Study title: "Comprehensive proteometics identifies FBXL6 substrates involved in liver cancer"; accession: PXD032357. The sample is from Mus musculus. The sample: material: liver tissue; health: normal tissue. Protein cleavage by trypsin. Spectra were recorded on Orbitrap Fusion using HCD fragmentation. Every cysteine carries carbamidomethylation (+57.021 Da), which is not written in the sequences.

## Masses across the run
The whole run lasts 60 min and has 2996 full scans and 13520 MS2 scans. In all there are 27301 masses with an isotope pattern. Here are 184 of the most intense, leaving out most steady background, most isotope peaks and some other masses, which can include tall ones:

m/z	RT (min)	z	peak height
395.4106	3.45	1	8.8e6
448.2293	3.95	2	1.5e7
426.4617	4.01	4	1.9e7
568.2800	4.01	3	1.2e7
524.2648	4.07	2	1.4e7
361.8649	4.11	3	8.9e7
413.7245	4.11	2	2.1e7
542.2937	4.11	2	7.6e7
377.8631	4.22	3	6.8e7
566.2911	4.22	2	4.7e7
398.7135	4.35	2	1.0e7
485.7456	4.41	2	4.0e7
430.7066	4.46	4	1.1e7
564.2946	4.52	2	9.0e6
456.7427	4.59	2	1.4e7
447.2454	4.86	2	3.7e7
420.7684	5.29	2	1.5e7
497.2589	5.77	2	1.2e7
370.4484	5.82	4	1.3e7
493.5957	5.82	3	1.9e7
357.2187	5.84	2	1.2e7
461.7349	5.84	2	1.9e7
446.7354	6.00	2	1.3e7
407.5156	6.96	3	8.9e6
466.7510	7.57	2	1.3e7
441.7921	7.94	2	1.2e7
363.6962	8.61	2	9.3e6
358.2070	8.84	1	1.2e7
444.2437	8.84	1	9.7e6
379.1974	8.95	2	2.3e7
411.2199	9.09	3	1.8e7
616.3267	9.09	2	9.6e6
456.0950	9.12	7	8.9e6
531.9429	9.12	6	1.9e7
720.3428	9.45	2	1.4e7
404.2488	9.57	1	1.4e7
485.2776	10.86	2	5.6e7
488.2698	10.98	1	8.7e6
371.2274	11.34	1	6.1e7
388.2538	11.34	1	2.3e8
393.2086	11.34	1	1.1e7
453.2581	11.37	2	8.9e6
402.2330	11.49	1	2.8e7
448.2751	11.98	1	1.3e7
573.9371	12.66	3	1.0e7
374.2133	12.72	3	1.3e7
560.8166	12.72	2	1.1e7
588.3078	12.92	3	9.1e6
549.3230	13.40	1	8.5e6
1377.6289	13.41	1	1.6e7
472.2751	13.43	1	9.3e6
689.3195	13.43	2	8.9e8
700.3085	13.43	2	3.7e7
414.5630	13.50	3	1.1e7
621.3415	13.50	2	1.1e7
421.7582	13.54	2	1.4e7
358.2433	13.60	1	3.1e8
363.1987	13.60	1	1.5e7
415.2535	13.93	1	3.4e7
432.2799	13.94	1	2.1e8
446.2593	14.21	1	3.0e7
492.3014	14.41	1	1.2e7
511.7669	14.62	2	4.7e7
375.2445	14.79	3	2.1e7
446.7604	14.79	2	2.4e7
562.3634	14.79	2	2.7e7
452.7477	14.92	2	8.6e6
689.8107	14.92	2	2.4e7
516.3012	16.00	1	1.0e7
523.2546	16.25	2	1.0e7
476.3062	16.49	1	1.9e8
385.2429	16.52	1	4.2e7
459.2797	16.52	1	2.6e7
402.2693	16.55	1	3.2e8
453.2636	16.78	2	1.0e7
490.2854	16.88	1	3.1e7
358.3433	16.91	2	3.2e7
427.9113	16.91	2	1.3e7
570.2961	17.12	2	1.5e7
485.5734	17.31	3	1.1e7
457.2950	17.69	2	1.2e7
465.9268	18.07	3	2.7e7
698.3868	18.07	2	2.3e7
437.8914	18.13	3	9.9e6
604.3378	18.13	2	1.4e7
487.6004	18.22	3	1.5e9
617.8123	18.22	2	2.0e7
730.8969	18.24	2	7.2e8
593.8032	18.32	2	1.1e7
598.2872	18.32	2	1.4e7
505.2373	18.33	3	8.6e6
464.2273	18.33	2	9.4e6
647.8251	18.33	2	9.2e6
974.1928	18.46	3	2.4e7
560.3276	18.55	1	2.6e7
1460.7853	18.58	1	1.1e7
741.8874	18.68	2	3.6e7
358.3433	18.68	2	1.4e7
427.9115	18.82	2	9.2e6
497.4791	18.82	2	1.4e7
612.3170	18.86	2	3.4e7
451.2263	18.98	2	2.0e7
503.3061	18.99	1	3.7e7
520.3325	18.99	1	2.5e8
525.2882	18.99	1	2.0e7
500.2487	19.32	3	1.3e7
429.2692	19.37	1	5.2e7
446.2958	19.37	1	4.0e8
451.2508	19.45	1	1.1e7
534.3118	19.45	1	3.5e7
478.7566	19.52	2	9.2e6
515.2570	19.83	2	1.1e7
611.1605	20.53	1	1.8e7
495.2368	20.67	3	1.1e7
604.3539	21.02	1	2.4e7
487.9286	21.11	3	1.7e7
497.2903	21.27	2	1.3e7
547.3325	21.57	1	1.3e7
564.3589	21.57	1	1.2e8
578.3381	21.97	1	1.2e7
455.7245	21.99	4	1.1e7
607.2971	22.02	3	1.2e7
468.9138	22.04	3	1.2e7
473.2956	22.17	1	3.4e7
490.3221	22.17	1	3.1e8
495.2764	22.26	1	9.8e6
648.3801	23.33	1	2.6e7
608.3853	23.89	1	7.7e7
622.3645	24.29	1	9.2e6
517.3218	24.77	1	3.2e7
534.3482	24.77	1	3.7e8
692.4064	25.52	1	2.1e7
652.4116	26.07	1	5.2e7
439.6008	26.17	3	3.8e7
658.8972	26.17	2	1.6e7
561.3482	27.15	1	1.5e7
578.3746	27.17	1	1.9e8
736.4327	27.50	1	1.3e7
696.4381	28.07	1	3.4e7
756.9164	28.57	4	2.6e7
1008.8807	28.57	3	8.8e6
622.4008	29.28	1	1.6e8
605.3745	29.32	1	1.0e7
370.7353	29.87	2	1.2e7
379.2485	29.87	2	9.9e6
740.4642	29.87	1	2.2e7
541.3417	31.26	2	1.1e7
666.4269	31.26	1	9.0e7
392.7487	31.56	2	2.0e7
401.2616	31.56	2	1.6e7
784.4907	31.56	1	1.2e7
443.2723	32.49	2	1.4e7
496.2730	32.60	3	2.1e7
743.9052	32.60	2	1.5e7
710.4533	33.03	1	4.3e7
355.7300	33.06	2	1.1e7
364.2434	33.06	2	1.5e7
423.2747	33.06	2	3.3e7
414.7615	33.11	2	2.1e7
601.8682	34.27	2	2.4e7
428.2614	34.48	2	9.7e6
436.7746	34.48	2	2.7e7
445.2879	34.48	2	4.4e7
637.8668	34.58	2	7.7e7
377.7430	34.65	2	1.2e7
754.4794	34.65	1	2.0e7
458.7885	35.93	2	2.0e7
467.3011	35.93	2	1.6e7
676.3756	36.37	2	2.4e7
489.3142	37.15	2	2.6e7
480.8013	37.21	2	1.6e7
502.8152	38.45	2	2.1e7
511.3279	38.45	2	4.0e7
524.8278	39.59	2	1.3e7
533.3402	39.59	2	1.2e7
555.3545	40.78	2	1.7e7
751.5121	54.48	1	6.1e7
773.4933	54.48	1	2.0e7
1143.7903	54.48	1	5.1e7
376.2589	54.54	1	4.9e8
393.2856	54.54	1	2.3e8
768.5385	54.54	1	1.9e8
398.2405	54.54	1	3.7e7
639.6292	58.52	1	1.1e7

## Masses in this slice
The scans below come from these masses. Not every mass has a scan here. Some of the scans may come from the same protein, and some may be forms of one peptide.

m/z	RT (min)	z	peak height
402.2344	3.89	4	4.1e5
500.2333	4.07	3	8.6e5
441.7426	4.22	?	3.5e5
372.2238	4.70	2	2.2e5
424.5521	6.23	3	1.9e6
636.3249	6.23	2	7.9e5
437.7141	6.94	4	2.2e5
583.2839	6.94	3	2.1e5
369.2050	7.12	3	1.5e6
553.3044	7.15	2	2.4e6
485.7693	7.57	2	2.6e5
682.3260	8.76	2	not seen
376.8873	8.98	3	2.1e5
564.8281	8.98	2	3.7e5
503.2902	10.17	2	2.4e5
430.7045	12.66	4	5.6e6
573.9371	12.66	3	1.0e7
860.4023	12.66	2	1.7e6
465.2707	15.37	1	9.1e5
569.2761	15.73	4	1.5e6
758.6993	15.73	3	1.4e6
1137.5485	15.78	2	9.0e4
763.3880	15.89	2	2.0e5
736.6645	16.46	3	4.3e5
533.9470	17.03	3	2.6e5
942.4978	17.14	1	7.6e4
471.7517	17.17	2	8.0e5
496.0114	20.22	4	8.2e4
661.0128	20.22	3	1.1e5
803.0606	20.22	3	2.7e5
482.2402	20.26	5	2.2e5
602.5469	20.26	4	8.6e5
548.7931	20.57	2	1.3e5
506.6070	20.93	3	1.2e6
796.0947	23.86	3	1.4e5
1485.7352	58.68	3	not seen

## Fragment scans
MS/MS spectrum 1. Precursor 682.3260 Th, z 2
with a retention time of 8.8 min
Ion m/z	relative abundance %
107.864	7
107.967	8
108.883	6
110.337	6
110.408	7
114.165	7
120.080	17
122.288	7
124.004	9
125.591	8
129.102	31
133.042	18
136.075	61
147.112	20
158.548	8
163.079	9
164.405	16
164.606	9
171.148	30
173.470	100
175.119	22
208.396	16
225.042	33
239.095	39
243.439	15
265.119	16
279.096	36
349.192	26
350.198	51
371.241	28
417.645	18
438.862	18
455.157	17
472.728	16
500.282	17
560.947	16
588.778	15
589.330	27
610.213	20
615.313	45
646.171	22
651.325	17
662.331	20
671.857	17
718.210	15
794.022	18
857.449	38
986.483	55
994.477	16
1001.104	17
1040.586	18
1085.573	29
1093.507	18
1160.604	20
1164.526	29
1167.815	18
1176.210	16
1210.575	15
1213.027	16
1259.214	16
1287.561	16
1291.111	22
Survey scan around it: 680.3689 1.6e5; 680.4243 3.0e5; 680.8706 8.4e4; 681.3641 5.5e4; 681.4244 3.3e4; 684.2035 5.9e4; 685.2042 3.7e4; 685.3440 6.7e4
Labelled peaks:
m/z 175.119: y1
m/z 371.241: y3
m/z 500.282: y4
m/z 615.313: y5
m/z 857.449: y6
m/z 986.483: y7
m/z 1085.573: y8
m/z 279.096: b2
m/z 136.075: immonium Y
Call: YDVEK(gg)DEPVR
Probability: 99%
Other candidates: none in contention

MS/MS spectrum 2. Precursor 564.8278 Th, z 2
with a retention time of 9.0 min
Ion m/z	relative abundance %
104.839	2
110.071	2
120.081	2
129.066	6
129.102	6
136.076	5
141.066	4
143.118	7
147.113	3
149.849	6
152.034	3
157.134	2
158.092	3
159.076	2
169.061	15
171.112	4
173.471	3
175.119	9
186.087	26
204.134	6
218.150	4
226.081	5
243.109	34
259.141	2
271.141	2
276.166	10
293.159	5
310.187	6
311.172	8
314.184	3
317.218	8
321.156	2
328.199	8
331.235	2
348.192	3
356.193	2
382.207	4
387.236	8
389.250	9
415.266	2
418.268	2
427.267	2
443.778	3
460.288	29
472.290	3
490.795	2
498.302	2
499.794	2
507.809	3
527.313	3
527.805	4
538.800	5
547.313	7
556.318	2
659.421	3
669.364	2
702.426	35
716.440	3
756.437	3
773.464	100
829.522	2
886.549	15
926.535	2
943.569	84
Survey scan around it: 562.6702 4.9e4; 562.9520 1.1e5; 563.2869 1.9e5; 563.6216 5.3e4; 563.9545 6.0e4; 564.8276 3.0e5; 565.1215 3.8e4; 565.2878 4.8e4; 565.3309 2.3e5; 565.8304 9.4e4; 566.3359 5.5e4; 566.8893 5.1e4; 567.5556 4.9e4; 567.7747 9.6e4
Labelled peaks:
m/z 175.119: y1
m/z 276.166: y2
m/z 389.250: y3
m/z 460.288: y4
m/z 702.426: y5
m/z 773.464: y6
m/z 387.236: y6^2+
m/z 886.549: y7
m/z 443.778: y7^2+
m/z 943.569: y8
m/z 472.290: y8^2+
m/z 186.087: b2
m/z 243.109: b3
m/z 356.193: b4
m/z 669.364: b6
m/z 259.141: y2-NH3
m/z 756.437: y6-NH3
m/z 926.535: y8-NH3
m/z 527.313: y9-H2O^2+
m/z 527.805: y9-NH3^2+
m/z 169.061: b2-NH3
m/z 226.081: b3-NH3
m/z 158.092: a2
m/z 328.199: a4
m/z 556.318: p-NH3^2+
m/z 143.118: internal GI-CO
m/z 171.112: internal GI
m/z 314.184: internal AK(gg)
m/z 427.267: internal IAK(gg)
m/z 498.302: internal IAK(gg)A
Call: GQGIAK(gg)ALTR
Probability: 99%
Other candidates: none in contention

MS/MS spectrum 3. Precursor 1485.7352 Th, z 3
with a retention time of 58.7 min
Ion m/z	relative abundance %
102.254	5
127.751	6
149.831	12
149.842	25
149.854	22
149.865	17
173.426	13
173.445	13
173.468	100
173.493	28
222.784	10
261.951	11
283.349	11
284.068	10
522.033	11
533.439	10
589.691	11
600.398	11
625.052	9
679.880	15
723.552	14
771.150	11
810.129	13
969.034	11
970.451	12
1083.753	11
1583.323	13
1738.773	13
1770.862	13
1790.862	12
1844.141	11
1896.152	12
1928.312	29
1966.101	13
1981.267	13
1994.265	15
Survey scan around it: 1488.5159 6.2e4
Labelled peaks: none made
Call: none found

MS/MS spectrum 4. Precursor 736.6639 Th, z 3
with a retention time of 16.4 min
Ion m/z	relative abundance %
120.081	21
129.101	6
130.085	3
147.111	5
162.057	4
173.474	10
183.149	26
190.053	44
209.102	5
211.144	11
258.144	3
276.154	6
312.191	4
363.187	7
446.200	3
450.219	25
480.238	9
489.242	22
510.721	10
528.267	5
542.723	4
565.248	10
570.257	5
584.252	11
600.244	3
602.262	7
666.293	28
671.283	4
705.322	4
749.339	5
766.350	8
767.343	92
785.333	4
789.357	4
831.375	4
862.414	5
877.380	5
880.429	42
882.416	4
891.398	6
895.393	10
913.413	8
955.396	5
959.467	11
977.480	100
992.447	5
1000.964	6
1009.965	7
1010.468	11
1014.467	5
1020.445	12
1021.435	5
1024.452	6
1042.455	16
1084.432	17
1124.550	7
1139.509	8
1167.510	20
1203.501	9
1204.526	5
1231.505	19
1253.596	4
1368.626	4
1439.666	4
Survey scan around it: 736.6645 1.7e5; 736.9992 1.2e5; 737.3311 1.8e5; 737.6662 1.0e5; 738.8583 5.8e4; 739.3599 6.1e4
Labelled peaks:
m/z 147.111: y1
m/z 276.154: y2
m/z 363.187: y3
m/z 450.219: y4
m/z 565.248: y5
m/z 666.293: y6
m/z 767.343: y7
m/z 880.429: y8
m/z 977.480: y9
m/z 489.242: y9^2+
m/z 1124.550: y10
m/z 1253.596: y11
m/z 1368.626: y12
m/z 1439.666: y13
m/z 1009.965: y17^2+
m/z 190.053: b1
m/z 955.396: b7
m/z 1084.432: b8
m/z 542.723: b8^2+
m/z 1231.505: b9
m/z 129.101: y1-H2O
m/z 130.085: y1-NH3
m/z 258.144: y2-H2O
m/z 749.339: y7-H2O
m/z 862.414: y8-H2O
m/z 959.467: y9-H2O
m/z 480.238: y9-H2O^2+
m/z 1000.964: y17-H2O^2+
m/z 891.398: b7-CH4SO
m/z 1020.445: b8-CH4SO
m/z 1167.510: b9-CH4SO
m/z 162.057: a1
m/z 183.149: internal PL-CO
m/z 209.102: internal AH
m/z 211.144: internal PL
m/z 312.191: internal PLT
m/z 528.267: internal PLTTD
m/z 120.081: immonium F
m/z 1010.468: y17^2+ isotope
Call: (ac)-M(ox)EK(gg)AHADEFPLTTDSSEK
Probability: 99%
Other candidates: none in contention

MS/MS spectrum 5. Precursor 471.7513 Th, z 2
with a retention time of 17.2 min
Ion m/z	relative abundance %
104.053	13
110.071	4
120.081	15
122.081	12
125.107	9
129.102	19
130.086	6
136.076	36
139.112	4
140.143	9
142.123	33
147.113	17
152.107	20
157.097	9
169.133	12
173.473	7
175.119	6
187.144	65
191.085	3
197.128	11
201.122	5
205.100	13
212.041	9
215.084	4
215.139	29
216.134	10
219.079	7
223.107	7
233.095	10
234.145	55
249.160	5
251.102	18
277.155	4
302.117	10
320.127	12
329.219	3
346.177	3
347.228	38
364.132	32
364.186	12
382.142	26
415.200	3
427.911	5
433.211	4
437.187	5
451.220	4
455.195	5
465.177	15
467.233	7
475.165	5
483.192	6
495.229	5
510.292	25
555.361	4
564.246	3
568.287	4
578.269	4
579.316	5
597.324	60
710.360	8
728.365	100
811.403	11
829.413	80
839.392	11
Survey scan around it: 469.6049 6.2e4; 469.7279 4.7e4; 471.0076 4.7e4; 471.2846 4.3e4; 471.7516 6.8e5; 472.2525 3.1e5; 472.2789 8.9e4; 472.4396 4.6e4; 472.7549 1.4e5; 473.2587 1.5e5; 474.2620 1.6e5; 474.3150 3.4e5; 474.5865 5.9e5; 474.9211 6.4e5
Labelled peaks:
m/z 147.113: y1
m/z 234.145: y2
m/z 347.228: y3
m/z 510.292: y4
m/z 597.324: y5
m/z 728.365: y6
m/z 829.413: y7
m/z 215.139: b2
m/z 346.177: b3
m/z 433.211: b4
m/z 129.102: y1-H2O
m/z 130.086: y1-NH3
m/z 216.134: y2-H2O
m/z 329.219: y3-H2O
m/z 579.316: y5-H2O
m/z 710.360: y6-H2O
m/z 811.403: y7-H2O
m/z 197.128: b2-H2O
m/z 415.200: b4-H2O
m/z 578.269: b5-H2O
m/z 187.144: a2
m/z 191.085: internal MS-CO
m/z 201.122: internal LS
m/z 205.100: internal TM-CO
m/z 215.084: internal TM-H2O
m/z 219.079: internal MS
m/z 223.107: internal SY-CO
m/z 233.095: internal TM
m/z 249.160: internal YL-CO
m/z 251.102: internal SY
m/z 277.155: internal YL
m/z 302.117: internal TMS-H2O
m/z 320.127: internal TMS
m/z 364.132: internal MSY-H2O
m/z 364.186: internal SYL
m/z 382.142: internal MSY
m/z 451.220: internal SYLS
m/z 483.192: internal TMSY
m/z 495.229: internal MSYL
m/z 104.053: immonium M
m/z 136.076: immonium Y
Call: LTMSYLSK
Probability: 99%
Other candidates: none in contention

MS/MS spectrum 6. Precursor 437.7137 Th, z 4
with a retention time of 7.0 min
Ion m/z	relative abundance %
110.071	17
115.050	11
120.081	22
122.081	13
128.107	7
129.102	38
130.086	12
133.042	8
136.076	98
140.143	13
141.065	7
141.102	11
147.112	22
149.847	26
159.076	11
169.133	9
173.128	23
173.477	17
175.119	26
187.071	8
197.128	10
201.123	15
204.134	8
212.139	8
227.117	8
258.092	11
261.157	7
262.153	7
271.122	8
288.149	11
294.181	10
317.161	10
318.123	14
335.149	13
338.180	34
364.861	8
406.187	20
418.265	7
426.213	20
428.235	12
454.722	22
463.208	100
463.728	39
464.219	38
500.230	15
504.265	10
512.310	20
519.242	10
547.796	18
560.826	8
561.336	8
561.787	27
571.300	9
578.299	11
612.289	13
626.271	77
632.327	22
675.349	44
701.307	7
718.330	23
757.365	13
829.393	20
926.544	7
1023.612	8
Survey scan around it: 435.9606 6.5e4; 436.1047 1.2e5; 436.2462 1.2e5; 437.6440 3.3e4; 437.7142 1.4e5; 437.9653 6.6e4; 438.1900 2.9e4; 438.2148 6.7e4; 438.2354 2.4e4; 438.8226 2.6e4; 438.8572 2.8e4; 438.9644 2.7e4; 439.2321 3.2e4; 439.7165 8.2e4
Labelled peaks:
m/z 175.119: y1
m/z 335.149: y2
m/z 406.187: y3
m/z 463.208: y4
m/z 626.271: y5
m/z 288.149: b2
m/z 500.230: b4
m/z 701.307: b6
m/z 829.393: b7
m/z 463.728: b8^2+
m/z 561.787: b10^2+
m/z 318.123: y2-NH3
m/z 271.122: b2-NH3
m/z 454.722: b8-H2O^2+
m/z 169.133: internal PV-CO
m/z 197.128: internal PV
m/z 294.181: internal PPV
m/z 133.042: immonium C(cam)
m/z 136.076: immonium Y
Call: MRPDNSKPPVYGACR
Probability: 99%
Other candidates: none in contention

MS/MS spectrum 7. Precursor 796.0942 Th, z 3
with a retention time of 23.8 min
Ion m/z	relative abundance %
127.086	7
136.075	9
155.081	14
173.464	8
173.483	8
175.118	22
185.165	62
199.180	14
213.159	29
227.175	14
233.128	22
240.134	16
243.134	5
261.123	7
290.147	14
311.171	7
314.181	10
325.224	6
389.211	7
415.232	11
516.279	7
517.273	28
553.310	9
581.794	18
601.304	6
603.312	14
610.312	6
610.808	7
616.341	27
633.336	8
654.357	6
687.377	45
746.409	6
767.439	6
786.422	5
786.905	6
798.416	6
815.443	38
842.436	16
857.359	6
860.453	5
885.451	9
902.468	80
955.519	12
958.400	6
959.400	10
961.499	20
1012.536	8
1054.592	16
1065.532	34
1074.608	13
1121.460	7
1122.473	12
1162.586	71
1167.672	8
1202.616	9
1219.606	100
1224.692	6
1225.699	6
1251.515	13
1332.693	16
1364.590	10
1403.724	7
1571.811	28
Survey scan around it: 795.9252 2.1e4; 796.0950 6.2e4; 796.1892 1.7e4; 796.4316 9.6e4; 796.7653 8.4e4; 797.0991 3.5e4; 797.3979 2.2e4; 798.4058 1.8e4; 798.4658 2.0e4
Labelled peaks:
m/z 175.118: y1
m/z 290.147: y2
m/z 389.211: y3
m/z 517.273: y4
m/z 616.341: y5
m/z 687.377: y6
m/z 815.443: y7
m/z 902.468: y8
m/z 1065.532: y9
m/z 1162.586: y10
m/z 581.794: y10^2+
m/z 1219.606: y11
m/z 610.312: y11^2+
m/z 1332.693: y12
m/z 1403.724: y13
m/z 1571.811: y15
m/z 213.159: b2
m/z 1054.592: b10
m/z 1167.672: b11
m/z 1224.692: b12
m/z 786.422: b15^2+
m/z 798.416: y7-NH3
m/z 885.451: y8-NH3
m/z 601.304: y11-H2O^2+
m/z 185.165: a2
m/z 127.086: internal GP-CO
m/z 155.081: internal GP
m/z 233.128: internal PY-CO
m/z 240.134: internal APA
m/z 261.123: internal PY
m/z 311.171: internal APAA
m/z 314.181: internal K(gg)A
m/z 415.232: internal TK(gg)A
m/z 516.279: internal TTK(gg)A
m/z 136.075: immonium Y
m/z 610.808: y11^2+ isotope
m/z 1225.699: b12 isotope
Call: VISTTK(gg)APAAIGPYSQAVQVDR
Probability: 99%
Other candidates: none in contention

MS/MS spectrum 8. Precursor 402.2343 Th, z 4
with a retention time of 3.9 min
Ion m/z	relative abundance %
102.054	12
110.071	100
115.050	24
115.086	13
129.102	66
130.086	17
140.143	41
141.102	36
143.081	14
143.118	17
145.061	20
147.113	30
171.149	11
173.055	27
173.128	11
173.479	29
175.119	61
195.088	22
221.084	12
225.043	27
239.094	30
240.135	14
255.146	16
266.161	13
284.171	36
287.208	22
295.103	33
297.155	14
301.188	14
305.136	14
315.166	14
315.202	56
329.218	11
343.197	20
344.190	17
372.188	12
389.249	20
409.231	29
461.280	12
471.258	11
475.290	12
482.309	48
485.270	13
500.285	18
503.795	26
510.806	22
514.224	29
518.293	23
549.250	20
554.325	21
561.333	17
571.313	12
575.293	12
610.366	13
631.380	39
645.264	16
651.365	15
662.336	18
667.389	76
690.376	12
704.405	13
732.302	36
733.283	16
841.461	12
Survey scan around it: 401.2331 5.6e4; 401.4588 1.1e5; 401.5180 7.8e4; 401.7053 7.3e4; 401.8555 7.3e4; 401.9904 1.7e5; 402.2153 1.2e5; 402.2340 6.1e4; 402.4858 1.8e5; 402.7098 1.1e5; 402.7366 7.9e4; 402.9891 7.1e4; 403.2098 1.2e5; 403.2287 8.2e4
Labelled peaks: none made
Call: unidentified

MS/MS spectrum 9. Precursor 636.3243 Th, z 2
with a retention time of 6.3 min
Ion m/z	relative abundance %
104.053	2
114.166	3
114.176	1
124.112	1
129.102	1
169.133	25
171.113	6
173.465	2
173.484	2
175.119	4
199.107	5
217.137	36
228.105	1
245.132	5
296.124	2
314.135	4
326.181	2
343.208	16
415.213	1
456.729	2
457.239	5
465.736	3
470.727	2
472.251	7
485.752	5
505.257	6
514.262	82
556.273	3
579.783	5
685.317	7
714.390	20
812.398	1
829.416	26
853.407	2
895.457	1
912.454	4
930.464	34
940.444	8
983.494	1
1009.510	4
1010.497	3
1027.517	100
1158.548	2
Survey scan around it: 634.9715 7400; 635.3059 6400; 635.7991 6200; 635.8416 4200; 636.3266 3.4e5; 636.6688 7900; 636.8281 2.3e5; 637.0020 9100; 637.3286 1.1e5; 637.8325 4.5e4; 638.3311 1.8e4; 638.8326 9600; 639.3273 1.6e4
Labelled peaks:
m/z 175.119: y1
m/z 343.208: y3
m/z 472.251: y4
m/z 714.390: y5
m/z 829.416: y6
m/z 415.213: y6^2+
m/z 930.464: y7
m/z 465.736: y7^2+
m/z 1027.517: y8
m/z 514.262: y8^2+
m/z 1158.548: y9
m/z 579.783: y9^2+
m/z 245.132: b2
m/z 326.181: y3-NH3
m/z 912.454: y7-H2O
m/z 456.729: y7-H2O^2+
m/z 1009.510: y8-H2O
m/z 1010.497: y8-NH3
m/z 505.257: y8-H2O^2+
m/z 217.137: a2
m/z 171.113: internal PT-CO
m/z 199.107: internal PT
m/z 296.124: internal PTD-H2O
m/z 314.135: internal PTD
m/z 556.273: internal PTDK(gg)
m/z 685.317: internal PTDK(gg)E
m/z 104.053: immonium M
Call: IMPTDK(gg)EPAR
Probability: 99%
Other candidates: none in contention

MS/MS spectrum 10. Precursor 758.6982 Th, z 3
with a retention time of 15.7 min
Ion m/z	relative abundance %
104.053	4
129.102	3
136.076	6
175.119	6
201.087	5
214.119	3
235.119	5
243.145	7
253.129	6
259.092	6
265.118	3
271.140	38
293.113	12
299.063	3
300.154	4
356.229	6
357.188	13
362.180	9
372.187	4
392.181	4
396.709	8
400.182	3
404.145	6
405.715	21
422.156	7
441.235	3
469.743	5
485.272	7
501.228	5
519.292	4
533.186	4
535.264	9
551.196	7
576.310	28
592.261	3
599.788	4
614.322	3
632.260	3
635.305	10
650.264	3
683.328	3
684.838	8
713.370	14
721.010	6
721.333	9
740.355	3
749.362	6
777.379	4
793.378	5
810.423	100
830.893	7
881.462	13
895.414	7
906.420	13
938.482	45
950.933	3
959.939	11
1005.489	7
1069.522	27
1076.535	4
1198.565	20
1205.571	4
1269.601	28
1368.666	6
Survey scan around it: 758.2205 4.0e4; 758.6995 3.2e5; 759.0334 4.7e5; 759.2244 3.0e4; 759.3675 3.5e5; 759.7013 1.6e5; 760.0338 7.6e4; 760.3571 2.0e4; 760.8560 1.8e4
Labelled peaks:
m/z 175.119: y1
m/z 519.292: y5
m/z 576.310: y6
m/z 713.370: y7
m/z 357.188: y7^2+
m/z 810.423: y8
m/z 405.715: y8^2+
m/z 881.462: y9
m/z 441.235: y9^2+
m/z 938.482: y10
m/z 469.743: y10^2+
m/z 1069.522: y11
m/z 535.264: y11^2+
m/z 1198.565: y12
m/z 599.788: y12^2+
m/z 1269.601: y13
m/z 635.305: y13^2+
m/z 1368.666: y14
m/z 684.838: y14^2+
m/z 749.362: y15^2+
m/z 830.893: y16^2+
m/z 895.414: y17^2+
m/z 959.939: y18^2+
m/z 721.010: y19^3+
m/z 356.229: b2
m/z 485.272: b3
m/z 777.379: b5
m/z 906.420: b6
m/z 1005.489: b7
m/z 1076.535: b8
m/z 1205.571: b9
m/z 396.709: y8-H2O^2+
m/z 740.355: y15-H2O^2+
m/z 950.933: y18-H2O^2+
m/z 201.087: internal AE
m/z 235.119: internal PH
m/z 259.092: internal EE
m/z 265.118: internal EY-CO
m/z 293.113: internal EY
m/z 300.154: internal EVA
m/z 372.187: internal K(gg)E
m/z 392.181: internal YEV
m/z 404.145: internal EEY-H2O
m/z 422.156: internal EEY
m/z 501.228: internal K(gg)EE
m/z 551.196: internal EEYE
m/z 104.053: immonium M
m/z 136.076: immonium Y
Call: IK(gg)EEYEVAEMGAPHGSASVR
Probability: 99%
Other candidates: none in contention

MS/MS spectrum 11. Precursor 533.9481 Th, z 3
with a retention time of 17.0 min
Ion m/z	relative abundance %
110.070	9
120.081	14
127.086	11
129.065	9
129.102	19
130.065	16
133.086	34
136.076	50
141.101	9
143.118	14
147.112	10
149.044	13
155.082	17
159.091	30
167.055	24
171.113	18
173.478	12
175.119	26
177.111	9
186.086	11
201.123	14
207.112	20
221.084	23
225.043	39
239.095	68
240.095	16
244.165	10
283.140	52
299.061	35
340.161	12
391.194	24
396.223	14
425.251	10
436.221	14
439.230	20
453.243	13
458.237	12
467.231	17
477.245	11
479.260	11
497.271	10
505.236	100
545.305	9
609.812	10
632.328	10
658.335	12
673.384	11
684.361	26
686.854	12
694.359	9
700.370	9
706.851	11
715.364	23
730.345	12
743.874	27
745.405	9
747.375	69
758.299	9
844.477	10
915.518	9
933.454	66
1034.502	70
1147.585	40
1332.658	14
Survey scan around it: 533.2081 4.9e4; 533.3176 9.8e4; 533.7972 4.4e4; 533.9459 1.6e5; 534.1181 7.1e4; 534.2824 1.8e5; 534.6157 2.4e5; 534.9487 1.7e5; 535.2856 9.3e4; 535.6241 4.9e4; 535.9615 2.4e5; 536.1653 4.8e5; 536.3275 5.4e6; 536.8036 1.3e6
Labelled peaks:
m/z 175.119: y1
m/z 391.194: y3
m/z 505.236: y4
m/z 747.375: y5
m/z 933.454: y6
m/z 467.231: y6^2+
m/z 1034.502: y7
m/z 1147.585: y8
m/z 1332.658: y10
m/z 715.364: y11^2+
m/z 477.245: y11^3+
m/z 743.874: y12^2+
m/z 171.113: b2
m/z 453.243: b5
m/z 730.345: y5-NH3
m/z 706.851: y11-NH3^2+
m/z 436.221: b5-NH3
m/z 143.118: a2
m/z 425.251: a5
m/z 127.086: internal GP-CO
m/z 155.082: internal GP
m/z 186.086: internal GQ
m/z 283.140: internal PGQ
m/z 340.161: internal GPGQ
m/z 396.223: internal PGQL
m/z 497.271: internal PGQLT
m/z 159.091: immonium W
Call: LGPGQLTWK(gg)NSER
Probability: 99%
Other candidates: none in contention

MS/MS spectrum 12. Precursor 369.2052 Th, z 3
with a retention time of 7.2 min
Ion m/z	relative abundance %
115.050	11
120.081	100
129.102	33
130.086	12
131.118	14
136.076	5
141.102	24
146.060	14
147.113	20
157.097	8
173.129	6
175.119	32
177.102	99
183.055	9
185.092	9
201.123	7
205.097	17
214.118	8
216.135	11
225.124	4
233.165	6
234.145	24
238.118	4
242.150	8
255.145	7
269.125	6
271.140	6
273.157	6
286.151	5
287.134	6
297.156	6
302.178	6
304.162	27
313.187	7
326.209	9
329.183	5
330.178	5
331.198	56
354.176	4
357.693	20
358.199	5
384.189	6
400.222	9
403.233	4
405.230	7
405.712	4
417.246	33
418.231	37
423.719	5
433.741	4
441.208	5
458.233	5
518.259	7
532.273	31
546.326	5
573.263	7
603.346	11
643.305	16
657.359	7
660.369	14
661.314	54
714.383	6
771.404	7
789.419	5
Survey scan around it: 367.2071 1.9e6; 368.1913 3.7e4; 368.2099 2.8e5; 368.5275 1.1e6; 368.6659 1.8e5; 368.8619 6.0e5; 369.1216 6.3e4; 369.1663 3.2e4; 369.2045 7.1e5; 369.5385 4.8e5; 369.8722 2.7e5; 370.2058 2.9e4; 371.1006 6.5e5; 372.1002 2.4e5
Labelled peaks:
m/z 147.113: y1
m/z 234.145: y2
m/z 331.198: y3
m/z 418.231: y4
m/z 660.369: y5
m/z 205.097: b2
m/z 129.102: y1-H2O
m/z 130.086: y1-NH3
m/z 216.135: y2-H2O
m/z 313.187: y3-H2O
m/z 157.097: y3-H2O^2+
m/z 400.222: y4-H2O
m/z 771.404: y6-NH3
m/z 177.102: a2
m/z 185.092: internal SP
m/z 242.150: internal LQ
m/z 330.178: internal K(gg)S
m/z 458.233: internal QK(gg)S
m/z 120.081: immonium F
Call: GFLQK(gg)SPSK
Probability: 99%
Other candidates: none in contention

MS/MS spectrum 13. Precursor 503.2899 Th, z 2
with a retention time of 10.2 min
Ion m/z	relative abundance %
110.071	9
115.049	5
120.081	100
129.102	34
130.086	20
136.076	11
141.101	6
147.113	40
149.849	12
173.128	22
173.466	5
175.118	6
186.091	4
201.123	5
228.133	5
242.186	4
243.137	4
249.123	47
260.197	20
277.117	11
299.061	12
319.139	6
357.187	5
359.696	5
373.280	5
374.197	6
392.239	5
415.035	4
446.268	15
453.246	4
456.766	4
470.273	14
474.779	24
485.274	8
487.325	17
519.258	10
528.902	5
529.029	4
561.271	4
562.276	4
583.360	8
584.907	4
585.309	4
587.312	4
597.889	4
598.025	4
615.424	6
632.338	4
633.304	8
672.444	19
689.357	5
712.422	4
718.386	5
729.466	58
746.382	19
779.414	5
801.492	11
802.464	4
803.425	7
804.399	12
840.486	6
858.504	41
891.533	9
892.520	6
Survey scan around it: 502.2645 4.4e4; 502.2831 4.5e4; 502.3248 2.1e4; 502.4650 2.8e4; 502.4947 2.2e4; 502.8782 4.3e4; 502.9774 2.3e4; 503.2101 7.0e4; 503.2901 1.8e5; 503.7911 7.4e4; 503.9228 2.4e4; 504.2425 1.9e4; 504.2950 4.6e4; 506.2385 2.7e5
Labelled peaks:
m/z 147.113: y1
m/z 260.197: y2
m/z 373.280: y3
m/z 487.325: y4
m/z 729.466: y5
m/z 858.504: y6
m/z 277.117: b2
m/z 519.258: b3
m/z 633.304: b4
m/z 746.382: b5
m/z 129.102: y1-H2O
m/z 130.086: y1-NH3
m/z 242.186: y2-H2O
m/z 840.486: y6-H2O
m/z 249.123: a2
m/z 718.386: a5
m/z 228.133: internal NI
m/z 357.187: internal K(gg)N
m/z 470.273: internal K(gg)NI
m/z 583.360: internal K(gg)NIL
m/z 120.081: immonium F
Call: FEK(gg)NILK
Probability: 99%
Other candidates: none in contention

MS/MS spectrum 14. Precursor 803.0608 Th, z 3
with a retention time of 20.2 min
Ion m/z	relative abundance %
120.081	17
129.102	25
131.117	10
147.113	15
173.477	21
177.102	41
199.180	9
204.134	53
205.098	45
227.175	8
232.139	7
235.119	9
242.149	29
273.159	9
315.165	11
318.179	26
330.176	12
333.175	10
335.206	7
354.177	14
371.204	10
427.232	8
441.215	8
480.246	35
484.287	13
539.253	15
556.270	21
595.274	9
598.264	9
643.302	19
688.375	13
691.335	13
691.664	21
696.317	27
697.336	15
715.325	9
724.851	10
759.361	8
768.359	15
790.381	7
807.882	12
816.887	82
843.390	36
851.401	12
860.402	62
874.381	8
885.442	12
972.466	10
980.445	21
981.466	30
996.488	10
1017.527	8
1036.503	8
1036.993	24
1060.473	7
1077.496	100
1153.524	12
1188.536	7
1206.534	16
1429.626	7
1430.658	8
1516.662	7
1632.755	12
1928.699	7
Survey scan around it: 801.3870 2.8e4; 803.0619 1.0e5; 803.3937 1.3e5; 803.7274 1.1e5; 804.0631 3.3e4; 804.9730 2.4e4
Compared with scan 12, the neutral mass is about 1301.57 Da heavier. The peaks in common include that scan's b2 and y1. Moved by the same mass: that scan's y3 to 1632.755 (y13 here).
Labelled peaks:
m/z 147.113: y1
m/z 204.134: y2
m/z 333.175: y3
m/z 480.246: y4
m/z 595.274: y5
m/z 696.317: y6
m/z 843.390: y7
m/z 980.445: y8
m/z 1077.496: y9
m/z 539.253: y9^2+
m/z 1206.534: y10
m/z 724.851: y11^2+
m/z 768.359: y12^2+
m/z 1632.755: y13
m/z 816.887: y13^2+
m/z 860.402: y14^2+
m/z 981.466: y15^2+
m/z 697.336: y16^3+
m/z 205.098: b2
m/z 318.179: b3
m/z 688.375: b5
m/z 129.102: y1-H2O
m/z 315.165: y3-H2O
m/z 1060.473: y9-NH3
m/z 1188.536: y10-H2O
m/z 1430.658: y11-H2O
m/z 759.361: y12-H2O^2+
m/z 807.882: y13-H2O^2+
m/z 851.401: y14-H2O^2+
m/z 972.466: y15-H2O^2+
m/z 1036.503: y16-H2O^2+
m/z 1036.993: y16-NH3^2+
m/z 177.102: a2
m/z 235.119: internal PH
m/z 242.149: internal LQ
m/z 330.176: internal K(gg)S
m/z 371.204: internal QK(gg)
m/z 427.232: internal K(gg)SP
m/z 484.287: internal LQK(gg)
m/z 556.270: internal PSK(gg)E
m/z 598.264: internal PHFTD
m/z 790.381: internal PSK(gg)EPH
m/z 120.081: immonium F
Call: GFLQK(gg)SPSK(gg)EPHFTDFEGK
Probability: 90%
Other candidates: none in contention

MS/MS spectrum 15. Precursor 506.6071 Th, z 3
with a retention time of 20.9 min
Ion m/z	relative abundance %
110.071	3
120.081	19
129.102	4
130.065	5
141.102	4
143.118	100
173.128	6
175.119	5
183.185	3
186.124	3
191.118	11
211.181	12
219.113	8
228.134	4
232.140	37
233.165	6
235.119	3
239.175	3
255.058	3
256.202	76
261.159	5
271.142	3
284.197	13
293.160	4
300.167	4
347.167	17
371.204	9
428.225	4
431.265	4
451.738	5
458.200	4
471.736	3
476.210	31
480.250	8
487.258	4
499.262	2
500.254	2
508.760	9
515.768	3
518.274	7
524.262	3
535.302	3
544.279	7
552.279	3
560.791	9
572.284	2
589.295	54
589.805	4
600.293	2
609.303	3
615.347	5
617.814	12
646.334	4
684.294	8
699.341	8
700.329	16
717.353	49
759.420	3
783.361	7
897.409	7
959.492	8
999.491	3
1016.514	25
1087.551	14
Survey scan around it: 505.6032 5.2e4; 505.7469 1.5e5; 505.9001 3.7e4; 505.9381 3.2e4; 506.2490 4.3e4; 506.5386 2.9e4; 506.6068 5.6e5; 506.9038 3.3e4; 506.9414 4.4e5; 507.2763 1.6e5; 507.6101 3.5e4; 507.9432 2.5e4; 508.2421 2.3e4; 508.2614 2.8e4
Labelled peaks:
m/z 175.119: y1
m/z 451.738: y7^2+
m/z 959.492: y8
m/z 480.250: y8^2+
m/z 515.768: y9^2+
m/z 1087.551: y10
m/z 544.279: y10^2+
m/z 471.736: y8-NH3^2+
m/z 600.293: y11-NH3^2+
m/z 141.102: b3-H2O^2+
Call: KLGEGAGTETLWPR picked at isotope +3
Probability: 30%
Other candidates: none in contention

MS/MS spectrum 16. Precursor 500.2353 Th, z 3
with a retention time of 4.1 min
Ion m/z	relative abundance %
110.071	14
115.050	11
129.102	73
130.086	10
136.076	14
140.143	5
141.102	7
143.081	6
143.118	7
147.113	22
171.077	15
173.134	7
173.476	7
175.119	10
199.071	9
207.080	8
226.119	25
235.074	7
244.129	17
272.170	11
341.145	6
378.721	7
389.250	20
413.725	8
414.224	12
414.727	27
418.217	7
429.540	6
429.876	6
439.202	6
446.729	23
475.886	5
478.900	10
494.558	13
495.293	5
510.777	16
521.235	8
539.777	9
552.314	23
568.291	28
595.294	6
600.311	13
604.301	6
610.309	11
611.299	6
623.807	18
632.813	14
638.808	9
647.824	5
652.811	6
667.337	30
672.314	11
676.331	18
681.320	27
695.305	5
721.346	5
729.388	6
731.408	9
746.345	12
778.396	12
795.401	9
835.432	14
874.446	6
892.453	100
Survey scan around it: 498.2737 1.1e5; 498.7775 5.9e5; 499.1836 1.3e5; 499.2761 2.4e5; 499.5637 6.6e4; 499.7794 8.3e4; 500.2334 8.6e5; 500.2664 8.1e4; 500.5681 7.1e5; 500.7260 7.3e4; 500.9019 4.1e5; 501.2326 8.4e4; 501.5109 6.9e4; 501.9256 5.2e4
Labelled peaks:
m/z 147.113: y1
m/z 389.250: y2
m/z 552.314: y3
m/z 667.337: y4
m/z 795.401: y5
m/z 892.453: y6
m/z 446.729: y6^2+
m/z 510.777: y7^2+
m/z 568.291: y8^2+
m/z 632.813: y9^2+
m/z 676.331: y10^2+
m/z 235.074: b2
m/z 129.102: y1-H2O
m/z 130.086: y1-NH3
m/z 874.446: y6-H2O
m/z 623.807: y9-H2O^2+
m/z 171.077: b2-CH4SO
m/z 207.080: a2
m/z 478.900: p-CH4SO^3+
m/z 494.558: p-NH3^3+
m/z 226.119: internal PQ
m/z 244.129: internal DK
m/z 341.145: internal PQD
m/z 521.235: internal DYK(gg)
m/z 746.345: internal PQDYK(gg)
m/z 136.076: immonium Y
Call: M(ox)SEDKPQDYK(gg)K
Probability: 99%
Other candidates: none in contention

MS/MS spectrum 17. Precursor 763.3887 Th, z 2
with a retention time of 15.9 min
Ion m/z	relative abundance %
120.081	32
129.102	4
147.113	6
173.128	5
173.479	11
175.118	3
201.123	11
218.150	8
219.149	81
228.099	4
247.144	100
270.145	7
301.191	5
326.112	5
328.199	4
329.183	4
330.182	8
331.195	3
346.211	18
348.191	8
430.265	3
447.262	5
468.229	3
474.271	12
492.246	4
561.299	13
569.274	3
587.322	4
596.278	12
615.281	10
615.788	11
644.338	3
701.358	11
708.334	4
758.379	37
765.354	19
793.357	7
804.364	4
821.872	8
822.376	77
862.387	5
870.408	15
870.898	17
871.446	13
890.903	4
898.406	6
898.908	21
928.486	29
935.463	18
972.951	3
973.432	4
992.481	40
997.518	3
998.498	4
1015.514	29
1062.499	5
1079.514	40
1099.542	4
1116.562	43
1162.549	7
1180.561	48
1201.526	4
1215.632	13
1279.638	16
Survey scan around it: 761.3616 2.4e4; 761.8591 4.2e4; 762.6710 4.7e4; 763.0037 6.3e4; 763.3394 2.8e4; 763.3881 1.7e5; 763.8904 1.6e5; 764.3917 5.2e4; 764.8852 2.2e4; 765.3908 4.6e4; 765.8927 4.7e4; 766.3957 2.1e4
Labelled peaks:
m/z 147.113: y1
m/z 218.150: y2
m/z 474.271: y5
m/z 561.299: y6
m/z 708.334: y7
m/z 765.354: y8
m/z 822.376: y9
m/z 935.463: y10
m/z 468.229: y10^2+
m/z 992.481: y11
m/z 1079.514: y12
m/z 1279.638: y14
m/z 247.144: b2
m/z 346.211: b3
m/z 447.262: b4
m/z 1180.561: b13
m/z 129.102: y1-H2O
m/z 201.123: y2-NH3
m/z 329.183: y3-NH3
m/z 644.338: y7-CH4SO
m/z 701.358: y8-CH4SO
m/z 758.379: y9-CH4SO
m/z 804.364: y9-H2O
m/z 928.486: y11-CH4SO
m/z 1015.514: y12-CH4SO
m/z 1116.562: y13-CH4SO
m/z 1215.632: y14-CH4SO
m/z 328.199: b3-H2O
m/z 1162.549: b13-H2O
m/z 219.149: a2
m/z 330.182: internal FVT-H2O
m/z 348.191: internal FVT
m/z 120.081: immonium F
Call: VFVTSGLGGM(ox)SGAQAK
Probability: 99%
Other candidates: none in contention

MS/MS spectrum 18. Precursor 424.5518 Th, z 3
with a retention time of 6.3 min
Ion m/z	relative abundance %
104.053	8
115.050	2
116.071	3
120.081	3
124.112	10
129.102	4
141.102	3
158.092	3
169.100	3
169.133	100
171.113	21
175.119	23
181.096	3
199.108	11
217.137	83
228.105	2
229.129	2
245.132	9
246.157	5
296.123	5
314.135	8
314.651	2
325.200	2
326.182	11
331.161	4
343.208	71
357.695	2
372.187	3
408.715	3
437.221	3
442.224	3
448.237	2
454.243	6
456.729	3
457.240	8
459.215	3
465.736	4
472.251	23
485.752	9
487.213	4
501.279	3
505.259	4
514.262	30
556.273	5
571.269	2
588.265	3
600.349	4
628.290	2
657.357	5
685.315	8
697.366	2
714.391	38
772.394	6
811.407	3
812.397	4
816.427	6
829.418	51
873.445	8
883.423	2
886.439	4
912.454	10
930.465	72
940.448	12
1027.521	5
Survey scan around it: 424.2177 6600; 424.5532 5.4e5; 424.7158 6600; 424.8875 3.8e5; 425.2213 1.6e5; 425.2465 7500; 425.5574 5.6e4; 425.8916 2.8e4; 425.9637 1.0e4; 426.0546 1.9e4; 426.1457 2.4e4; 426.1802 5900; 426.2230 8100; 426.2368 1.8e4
Same neutral mass as scan 9, at another charge and at about the same time. Recurring here: scan 9's y3, y4, y5, y6, y7, y7^2+, y8 and y8^2+.
Labelled peaks:
m/z 175.119: y1
m/z 246.157: y2
m/z 343.208: y3
m/z 472.251: y4
m/z 714.391: y5
m/z 357.695: y5^2+
m/z 829.418: y6
m/z 930.465: y7
m/z 465.736: y7^2+
m/z 1027.521: y8
m/z 514.262: y8^2+
m/z 245.132: b2
m/z 158.092: y1-NH3
m/z 229.129: y2-NH3
m/z 325.200: y3-H2O
m/z 326.182: y3-NH3
m/z 454.243: y4-H2O
m/z 697.366: y5-NH3
m/z 811.407: y6-H2O
m/z 812.397: y6-NH3
m/z 912.454: y7-H2O
m/z 456.729: y7-H2O^2+
m/z 505.259: y8-H2O^2+
m/z 571.269: y9-NH3^2+
m/z 217.137: a2
m/z 171.113: internal PT-CO
m/z 181.096: internal PT-H2O
m/z 199.108: internal PT
m/z 296.123: internal PTD-H2O
m/z 314.135: internal PTD
m/z 372.187: internal K(gg)E
m/z 487.213: internal DK(gg)E
m/z 556.273: internal PTDK(gg)
m/z 588.265: internal TDK(gg)E
m/z 685.315: internal PTDK(gg)E
m/z 104.053: immonium M
Call: IMPTDK(gg)EPAR
Probability: 99%
Other candidates: none in contention

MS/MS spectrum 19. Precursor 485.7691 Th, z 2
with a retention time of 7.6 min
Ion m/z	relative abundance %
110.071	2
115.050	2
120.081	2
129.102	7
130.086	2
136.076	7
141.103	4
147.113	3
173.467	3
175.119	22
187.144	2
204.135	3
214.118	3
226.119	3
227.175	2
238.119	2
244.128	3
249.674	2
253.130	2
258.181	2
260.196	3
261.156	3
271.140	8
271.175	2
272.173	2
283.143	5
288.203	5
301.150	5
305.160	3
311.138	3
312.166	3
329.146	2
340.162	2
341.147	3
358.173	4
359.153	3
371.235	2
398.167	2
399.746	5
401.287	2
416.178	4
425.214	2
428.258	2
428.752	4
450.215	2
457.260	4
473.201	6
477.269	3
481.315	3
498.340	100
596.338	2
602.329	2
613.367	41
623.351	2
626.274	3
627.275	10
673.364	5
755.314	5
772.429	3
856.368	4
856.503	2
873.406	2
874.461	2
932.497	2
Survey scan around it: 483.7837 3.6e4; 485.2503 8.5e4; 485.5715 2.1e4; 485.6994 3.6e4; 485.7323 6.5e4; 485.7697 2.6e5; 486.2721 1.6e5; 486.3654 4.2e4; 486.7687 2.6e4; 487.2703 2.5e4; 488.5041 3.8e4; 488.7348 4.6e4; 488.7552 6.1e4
Labelled peaks:
m/z 175.119: y1
m/z 288.203: y2
m/z 401.287: y3
m/z 498.340: y4
m/z 249.674: y4^2+
m/z 613.367: y5
m/z 428.258: y6^2+
m/z 358.173: b2
m/z 473.201: b3
m/z 271.175: y2-NH3
m/z 481.315: y4-NH3
m/z 596.338: y5-NH3
m/z 340.162: b2-H2O
m/z 341.147: b2-NH3
m/z 227.175: internal IL
Call: DK(gg)DPILR
Probability: 99%
Other candidates: none in contention

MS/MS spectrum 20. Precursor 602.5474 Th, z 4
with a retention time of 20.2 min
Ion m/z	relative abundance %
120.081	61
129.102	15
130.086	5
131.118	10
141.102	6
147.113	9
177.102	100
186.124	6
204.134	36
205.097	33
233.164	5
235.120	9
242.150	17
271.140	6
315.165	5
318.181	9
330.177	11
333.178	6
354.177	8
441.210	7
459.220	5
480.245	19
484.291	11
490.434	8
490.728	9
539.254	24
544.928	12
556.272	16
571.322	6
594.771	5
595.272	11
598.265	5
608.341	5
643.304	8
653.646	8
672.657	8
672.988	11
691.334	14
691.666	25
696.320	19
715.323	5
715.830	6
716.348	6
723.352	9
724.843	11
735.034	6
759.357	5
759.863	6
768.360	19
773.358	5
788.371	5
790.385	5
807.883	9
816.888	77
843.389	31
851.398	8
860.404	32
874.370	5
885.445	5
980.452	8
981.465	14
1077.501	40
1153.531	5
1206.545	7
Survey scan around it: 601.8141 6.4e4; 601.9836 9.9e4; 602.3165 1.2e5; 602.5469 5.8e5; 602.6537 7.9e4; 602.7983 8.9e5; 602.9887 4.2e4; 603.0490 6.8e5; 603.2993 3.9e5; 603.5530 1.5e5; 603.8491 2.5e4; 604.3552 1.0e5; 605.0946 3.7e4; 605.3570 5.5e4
Same neutral mass as scan 14, in a different charge state and at about the same time. The peaks in common include scan 14's y9, y9^2+, y10, y11^2+, y12^2+, y13^2+, y14^2+ and y15^2+.
Labelled peaks:
m/z 147.113: y1
m/z 204.134: y2
m/z 333.178: y3
m/z 480.245: y4
m/z 595.272: y5
m/z 696.320: y6
m/z 843.389: y7
m/z 980.452: y8
m/z 490.728: y8^2+
m/z 1077.501: y9
m/z 539.254: y9^2+
m/z 1206.545: y10
m/z 724.843: y11^2+
m/z 768.360: y12^2+
m/z 816.888: y13^2+
m/z 544.928: y13^3+
m/z 860.404: y14^2+
m/z 981.465: y15^2+
m/z 735.034: y17^3+
m/z 205.097: b2
m/z 318.181: b3
m/z 129.102: y1-H2O
m/z 130.086: y1-NH3
m/z 186.124: y2-H2O
m/z 315.165: y3-H2O
m/z 594.771: y10-H2O^2+
m/z 759.357: y12-H2O^2+
m/z 807.883: y13-H2O^2+
m/z 851.398: y14-H2O^2+
m/z 177.102: a2
m/z 235.120: internal PH
m/z 242.150: internal LQ
m/z 330.177: internal K(gg)S
m/z 441.210: internal SK(gg)E-H2O
m/z 459.220: internal SK(gg)E
m/z 484.291: internal LQK(gg)
m/z 556.272: internal PSK(gg)E
m/z 571.322: internal LQK(gg)S
m/z 598.265: internal PHFTD
m/z 790.385: internal PSK(gg)EPH
m/z 120.081: immonium F
m/z 759.863: y12-H2O^2+ isotope
Call: GFLQK(gg)SPSK(gg)EPHFTDFEGK
Probability: 90%
Other candidates: none in contention

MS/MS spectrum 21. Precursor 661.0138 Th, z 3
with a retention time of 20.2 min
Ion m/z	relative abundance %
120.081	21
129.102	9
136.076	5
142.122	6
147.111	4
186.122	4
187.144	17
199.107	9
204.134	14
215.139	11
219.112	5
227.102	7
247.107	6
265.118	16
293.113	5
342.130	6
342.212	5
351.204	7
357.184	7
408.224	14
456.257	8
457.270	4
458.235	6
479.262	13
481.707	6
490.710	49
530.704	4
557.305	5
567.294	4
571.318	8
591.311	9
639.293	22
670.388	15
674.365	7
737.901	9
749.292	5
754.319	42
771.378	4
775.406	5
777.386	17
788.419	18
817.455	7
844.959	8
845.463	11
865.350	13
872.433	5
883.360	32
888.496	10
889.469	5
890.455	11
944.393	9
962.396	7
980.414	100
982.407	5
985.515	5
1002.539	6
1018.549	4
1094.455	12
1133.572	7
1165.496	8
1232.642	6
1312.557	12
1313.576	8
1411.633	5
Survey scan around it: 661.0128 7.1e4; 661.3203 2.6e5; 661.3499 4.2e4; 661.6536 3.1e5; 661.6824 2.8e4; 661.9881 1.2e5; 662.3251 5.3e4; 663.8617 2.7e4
Labelled peaks:
m/z 591.311: y5
m/z 777.386: y7
m/z 890.455: y8
m/z 1018.549: y9
m/z 1133.572: y10
m/z 567.294: y10^2+
m/z 1232.642: y11
m/z 737.901: y12^2+
m/z 788.419: y13^2+
m/z 844.959: y14^2+
m/z 293.113: b2
m/z 872.433: y8-H2O
m/z 265.118: a2
m/z 136.076: immonium Y
m/z 845.463: y14^2+ isotope
Call: EYLTK(gg)VDKLDASESLR
Probability: 99%
Other candidates: none in contention

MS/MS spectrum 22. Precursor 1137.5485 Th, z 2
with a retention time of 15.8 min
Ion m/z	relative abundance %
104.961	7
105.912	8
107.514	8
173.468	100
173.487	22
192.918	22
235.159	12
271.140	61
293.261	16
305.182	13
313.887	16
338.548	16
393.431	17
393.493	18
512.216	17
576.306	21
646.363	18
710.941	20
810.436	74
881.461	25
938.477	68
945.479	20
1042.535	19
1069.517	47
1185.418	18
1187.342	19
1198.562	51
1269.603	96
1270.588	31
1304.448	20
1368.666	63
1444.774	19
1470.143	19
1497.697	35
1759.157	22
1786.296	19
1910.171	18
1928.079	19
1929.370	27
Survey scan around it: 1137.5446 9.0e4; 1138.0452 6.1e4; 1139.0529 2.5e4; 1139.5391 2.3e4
The same neutral mass as scan 10, in a different charge state and at about the same time. The peaks in common include that scan's y6, y8, y9, y10, y11, y12, y13 and y14.
Labelled peaks:
m/z 576.306: y6
m/z 810.436: y8
m/z 881.461: y9
m/z 938.477: y10
m/z 1069.517: y11
m/z 1198.562: y12
m/z 1269.603: y13
m/z 1368.666: y14
m/z 1497.697: y15
Call: IK(gg)EEYEVAEMGAPHGSASVR
Probability: 90%
Other candidates: none in contention

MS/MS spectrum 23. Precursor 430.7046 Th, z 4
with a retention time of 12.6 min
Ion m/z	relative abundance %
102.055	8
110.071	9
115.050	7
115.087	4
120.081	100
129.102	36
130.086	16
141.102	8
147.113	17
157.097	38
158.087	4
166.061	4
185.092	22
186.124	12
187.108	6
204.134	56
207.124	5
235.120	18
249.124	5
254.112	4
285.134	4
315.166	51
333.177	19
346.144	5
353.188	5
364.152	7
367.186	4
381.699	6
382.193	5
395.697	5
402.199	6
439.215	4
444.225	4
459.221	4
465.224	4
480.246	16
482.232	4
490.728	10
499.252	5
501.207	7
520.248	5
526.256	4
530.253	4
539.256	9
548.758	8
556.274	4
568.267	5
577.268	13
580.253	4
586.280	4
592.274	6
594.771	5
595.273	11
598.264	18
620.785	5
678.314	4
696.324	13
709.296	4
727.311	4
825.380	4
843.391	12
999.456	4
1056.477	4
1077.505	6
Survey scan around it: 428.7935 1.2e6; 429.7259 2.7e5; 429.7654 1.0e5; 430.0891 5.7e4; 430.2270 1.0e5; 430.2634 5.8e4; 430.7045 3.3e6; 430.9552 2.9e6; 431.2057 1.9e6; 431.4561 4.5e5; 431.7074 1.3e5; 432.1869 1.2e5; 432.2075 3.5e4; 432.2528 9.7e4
Compared with scan 20, the neutral mass is about 687.37 Da lighter. Recurring here: that scan's y3, y4, y5, y6, y7, y8^2+, y9 and y9^2+.
Labelled peaks:
m/z 147.113: y1
m/z 204.134: y2
m/z 333.177: y3
m/z 480.246: y4
m/z 595.273: y5
m/z 696.324: y6
m/z 843.391: y7
m/z 490.728: y8^2+
m/z 1077.505: y9
m/z 539.256: y9^2+
m/z 185.092: b2
m/z 439.215: b7^2+
m/z 620.785: b10^2+
m/z 129.102: y1-H2O
m/z 130.086: y1-NH3
m/z 186.124: y2-H2O
m/z 187.108: y2-NH3
m/z 315.166: y3-H2O
m/z 158.087: y3-H2O^2+
m/z 577.268: y5-H2O
m/z 678.314: y6-H2O
m/z 825.380: y7-H2O
m/z 530.253: y9-H2O^2+
m/z 594.771: y10-H2O^2+
m/z 254.112: b3-H2O
m/z 249.124: b4-NH3^2+
m/z 157.097: a2
m/z 207.124: internal PH-CO
m/z 235.120: internal PH
m/z 285.134: internal HF
m/z 364.152: internal FTD
m/z 459.221: internal SK(gg)E
m/z 501.207: internal HFTD
m/z 556.274: internal PSK(gg)E
m/z 598.264: internal PHFTD
m/z 102.055: immonium E
m/z 110.071: immonium H
m/z 120.081: immonium F
Call: SPSK(gg)EPHFTDFEGK
Probability: 99%
Other candidates: none in contention

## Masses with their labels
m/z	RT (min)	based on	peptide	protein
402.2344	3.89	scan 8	not assigned	-
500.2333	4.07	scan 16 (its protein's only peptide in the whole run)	M(ox)SEDKPQDYK(gg)K	Ctnnb1 (rests on one peptide)
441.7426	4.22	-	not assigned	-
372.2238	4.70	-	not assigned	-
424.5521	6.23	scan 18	IMPTDK(gg)EPAR	Slc38a3
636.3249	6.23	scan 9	IMPTDK(gg)EPAR	Slc38a3
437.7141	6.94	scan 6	MRPDNSKPPVYGACR	Fah
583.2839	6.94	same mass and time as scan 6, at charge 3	MRPDNSKPPVYGACR	Fah
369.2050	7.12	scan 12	GFLQK(gg)SPSK	Slc38a3
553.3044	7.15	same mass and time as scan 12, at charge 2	GFLQK(gg)SPSK	Slc38a3
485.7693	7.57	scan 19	DK(gg)DPILR	Psmd1
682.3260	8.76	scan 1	YDVEK(gg)DEPVR	Slc27a2
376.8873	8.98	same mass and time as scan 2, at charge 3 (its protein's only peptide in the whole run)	GQGIAK(gg)ALTR	Nat8b-ps (or a close relative) (rests on one peptide)
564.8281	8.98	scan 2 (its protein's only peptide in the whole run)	GQGIAK(gg)ALTR	Nat8b-ps (or a close relative) (rests on one peptide)
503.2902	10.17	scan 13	FEK(gg)NILK	Tdo2
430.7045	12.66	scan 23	SPSK(gg)EPHFTDFEGK	Slc38a3
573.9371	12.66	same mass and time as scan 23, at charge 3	SPSK(gg)EPHFTDFEGK	Slc38a3
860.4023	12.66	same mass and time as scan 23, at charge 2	SPSK(gg)EPHFTDFEGK	Slc38a3
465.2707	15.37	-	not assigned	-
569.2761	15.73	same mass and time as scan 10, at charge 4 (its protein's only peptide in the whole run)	IK(gg)EEYEVAEMGAPHGSASVR	Ifitm3 (rests on one peptide)
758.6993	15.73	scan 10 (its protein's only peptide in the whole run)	IK(gg)EEYEVAEMGAPHGSASVR	Ifitm3 (rests on one peptide)
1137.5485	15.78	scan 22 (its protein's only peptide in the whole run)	IK(gg)EEYEVAEMGAPHGSASVR	Ifitm3 (rests on one peptide)
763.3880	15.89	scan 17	VFVTSGLGGM(ox)SGAQAK	Uroc1
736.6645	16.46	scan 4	(ac)-M(ox)EK(gg)AHADEFPLTTDSSEK	Steap4
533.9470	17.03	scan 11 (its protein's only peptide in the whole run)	LGPGQLTWK(gg)NSER	Rhbdd3 (rests on one peptide)
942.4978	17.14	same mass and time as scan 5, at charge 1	LTMSYLSK	Uroc1
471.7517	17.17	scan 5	LTMSYLSK	Uroc1
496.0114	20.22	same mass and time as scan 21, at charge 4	EYLTK(gg)VDKLDASESLR	Cltc
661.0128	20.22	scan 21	EYLTK(gg)VDKLDASESLR	Cltc
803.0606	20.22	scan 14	GFLQK(gg)SPSK(gg)EPHFTDFEGK	Slc38a3
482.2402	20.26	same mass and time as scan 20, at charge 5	GFLQK(gg)SPSK(gg)EPHFTDFEGK	Slc38a3
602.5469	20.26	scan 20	GFLQK(gg)SPSK(gg)EPHFTDFEGK	Slc38a3
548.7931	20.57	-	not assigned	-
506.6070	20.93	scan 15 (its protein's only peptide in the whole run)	KLGEGAGTETLWPR picked at isotope +3 (only a guess)	Grin3a, if the peptide is right (rests on one peptide)
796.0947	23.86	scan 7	VISTTK(gg)APAAIGPYSQAVQVDR	Rida
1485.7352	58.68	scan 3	not assigned	-

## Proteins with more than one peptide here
- Scans 5 and 17: 2 peptides of Urocanate hydratase (Uroc1, Q8VC12). These scans cover residues 140-147 and 243-258 of its 676 residues.
- Scans 9, 12, 14, 18, 20 and 23: 4 peptides of Sodium-coupled neutral amino acid transporter 3 (Slc38a3, Q9DCP2). These scans cover residues 46-64 and 456-465 of its 505 residues.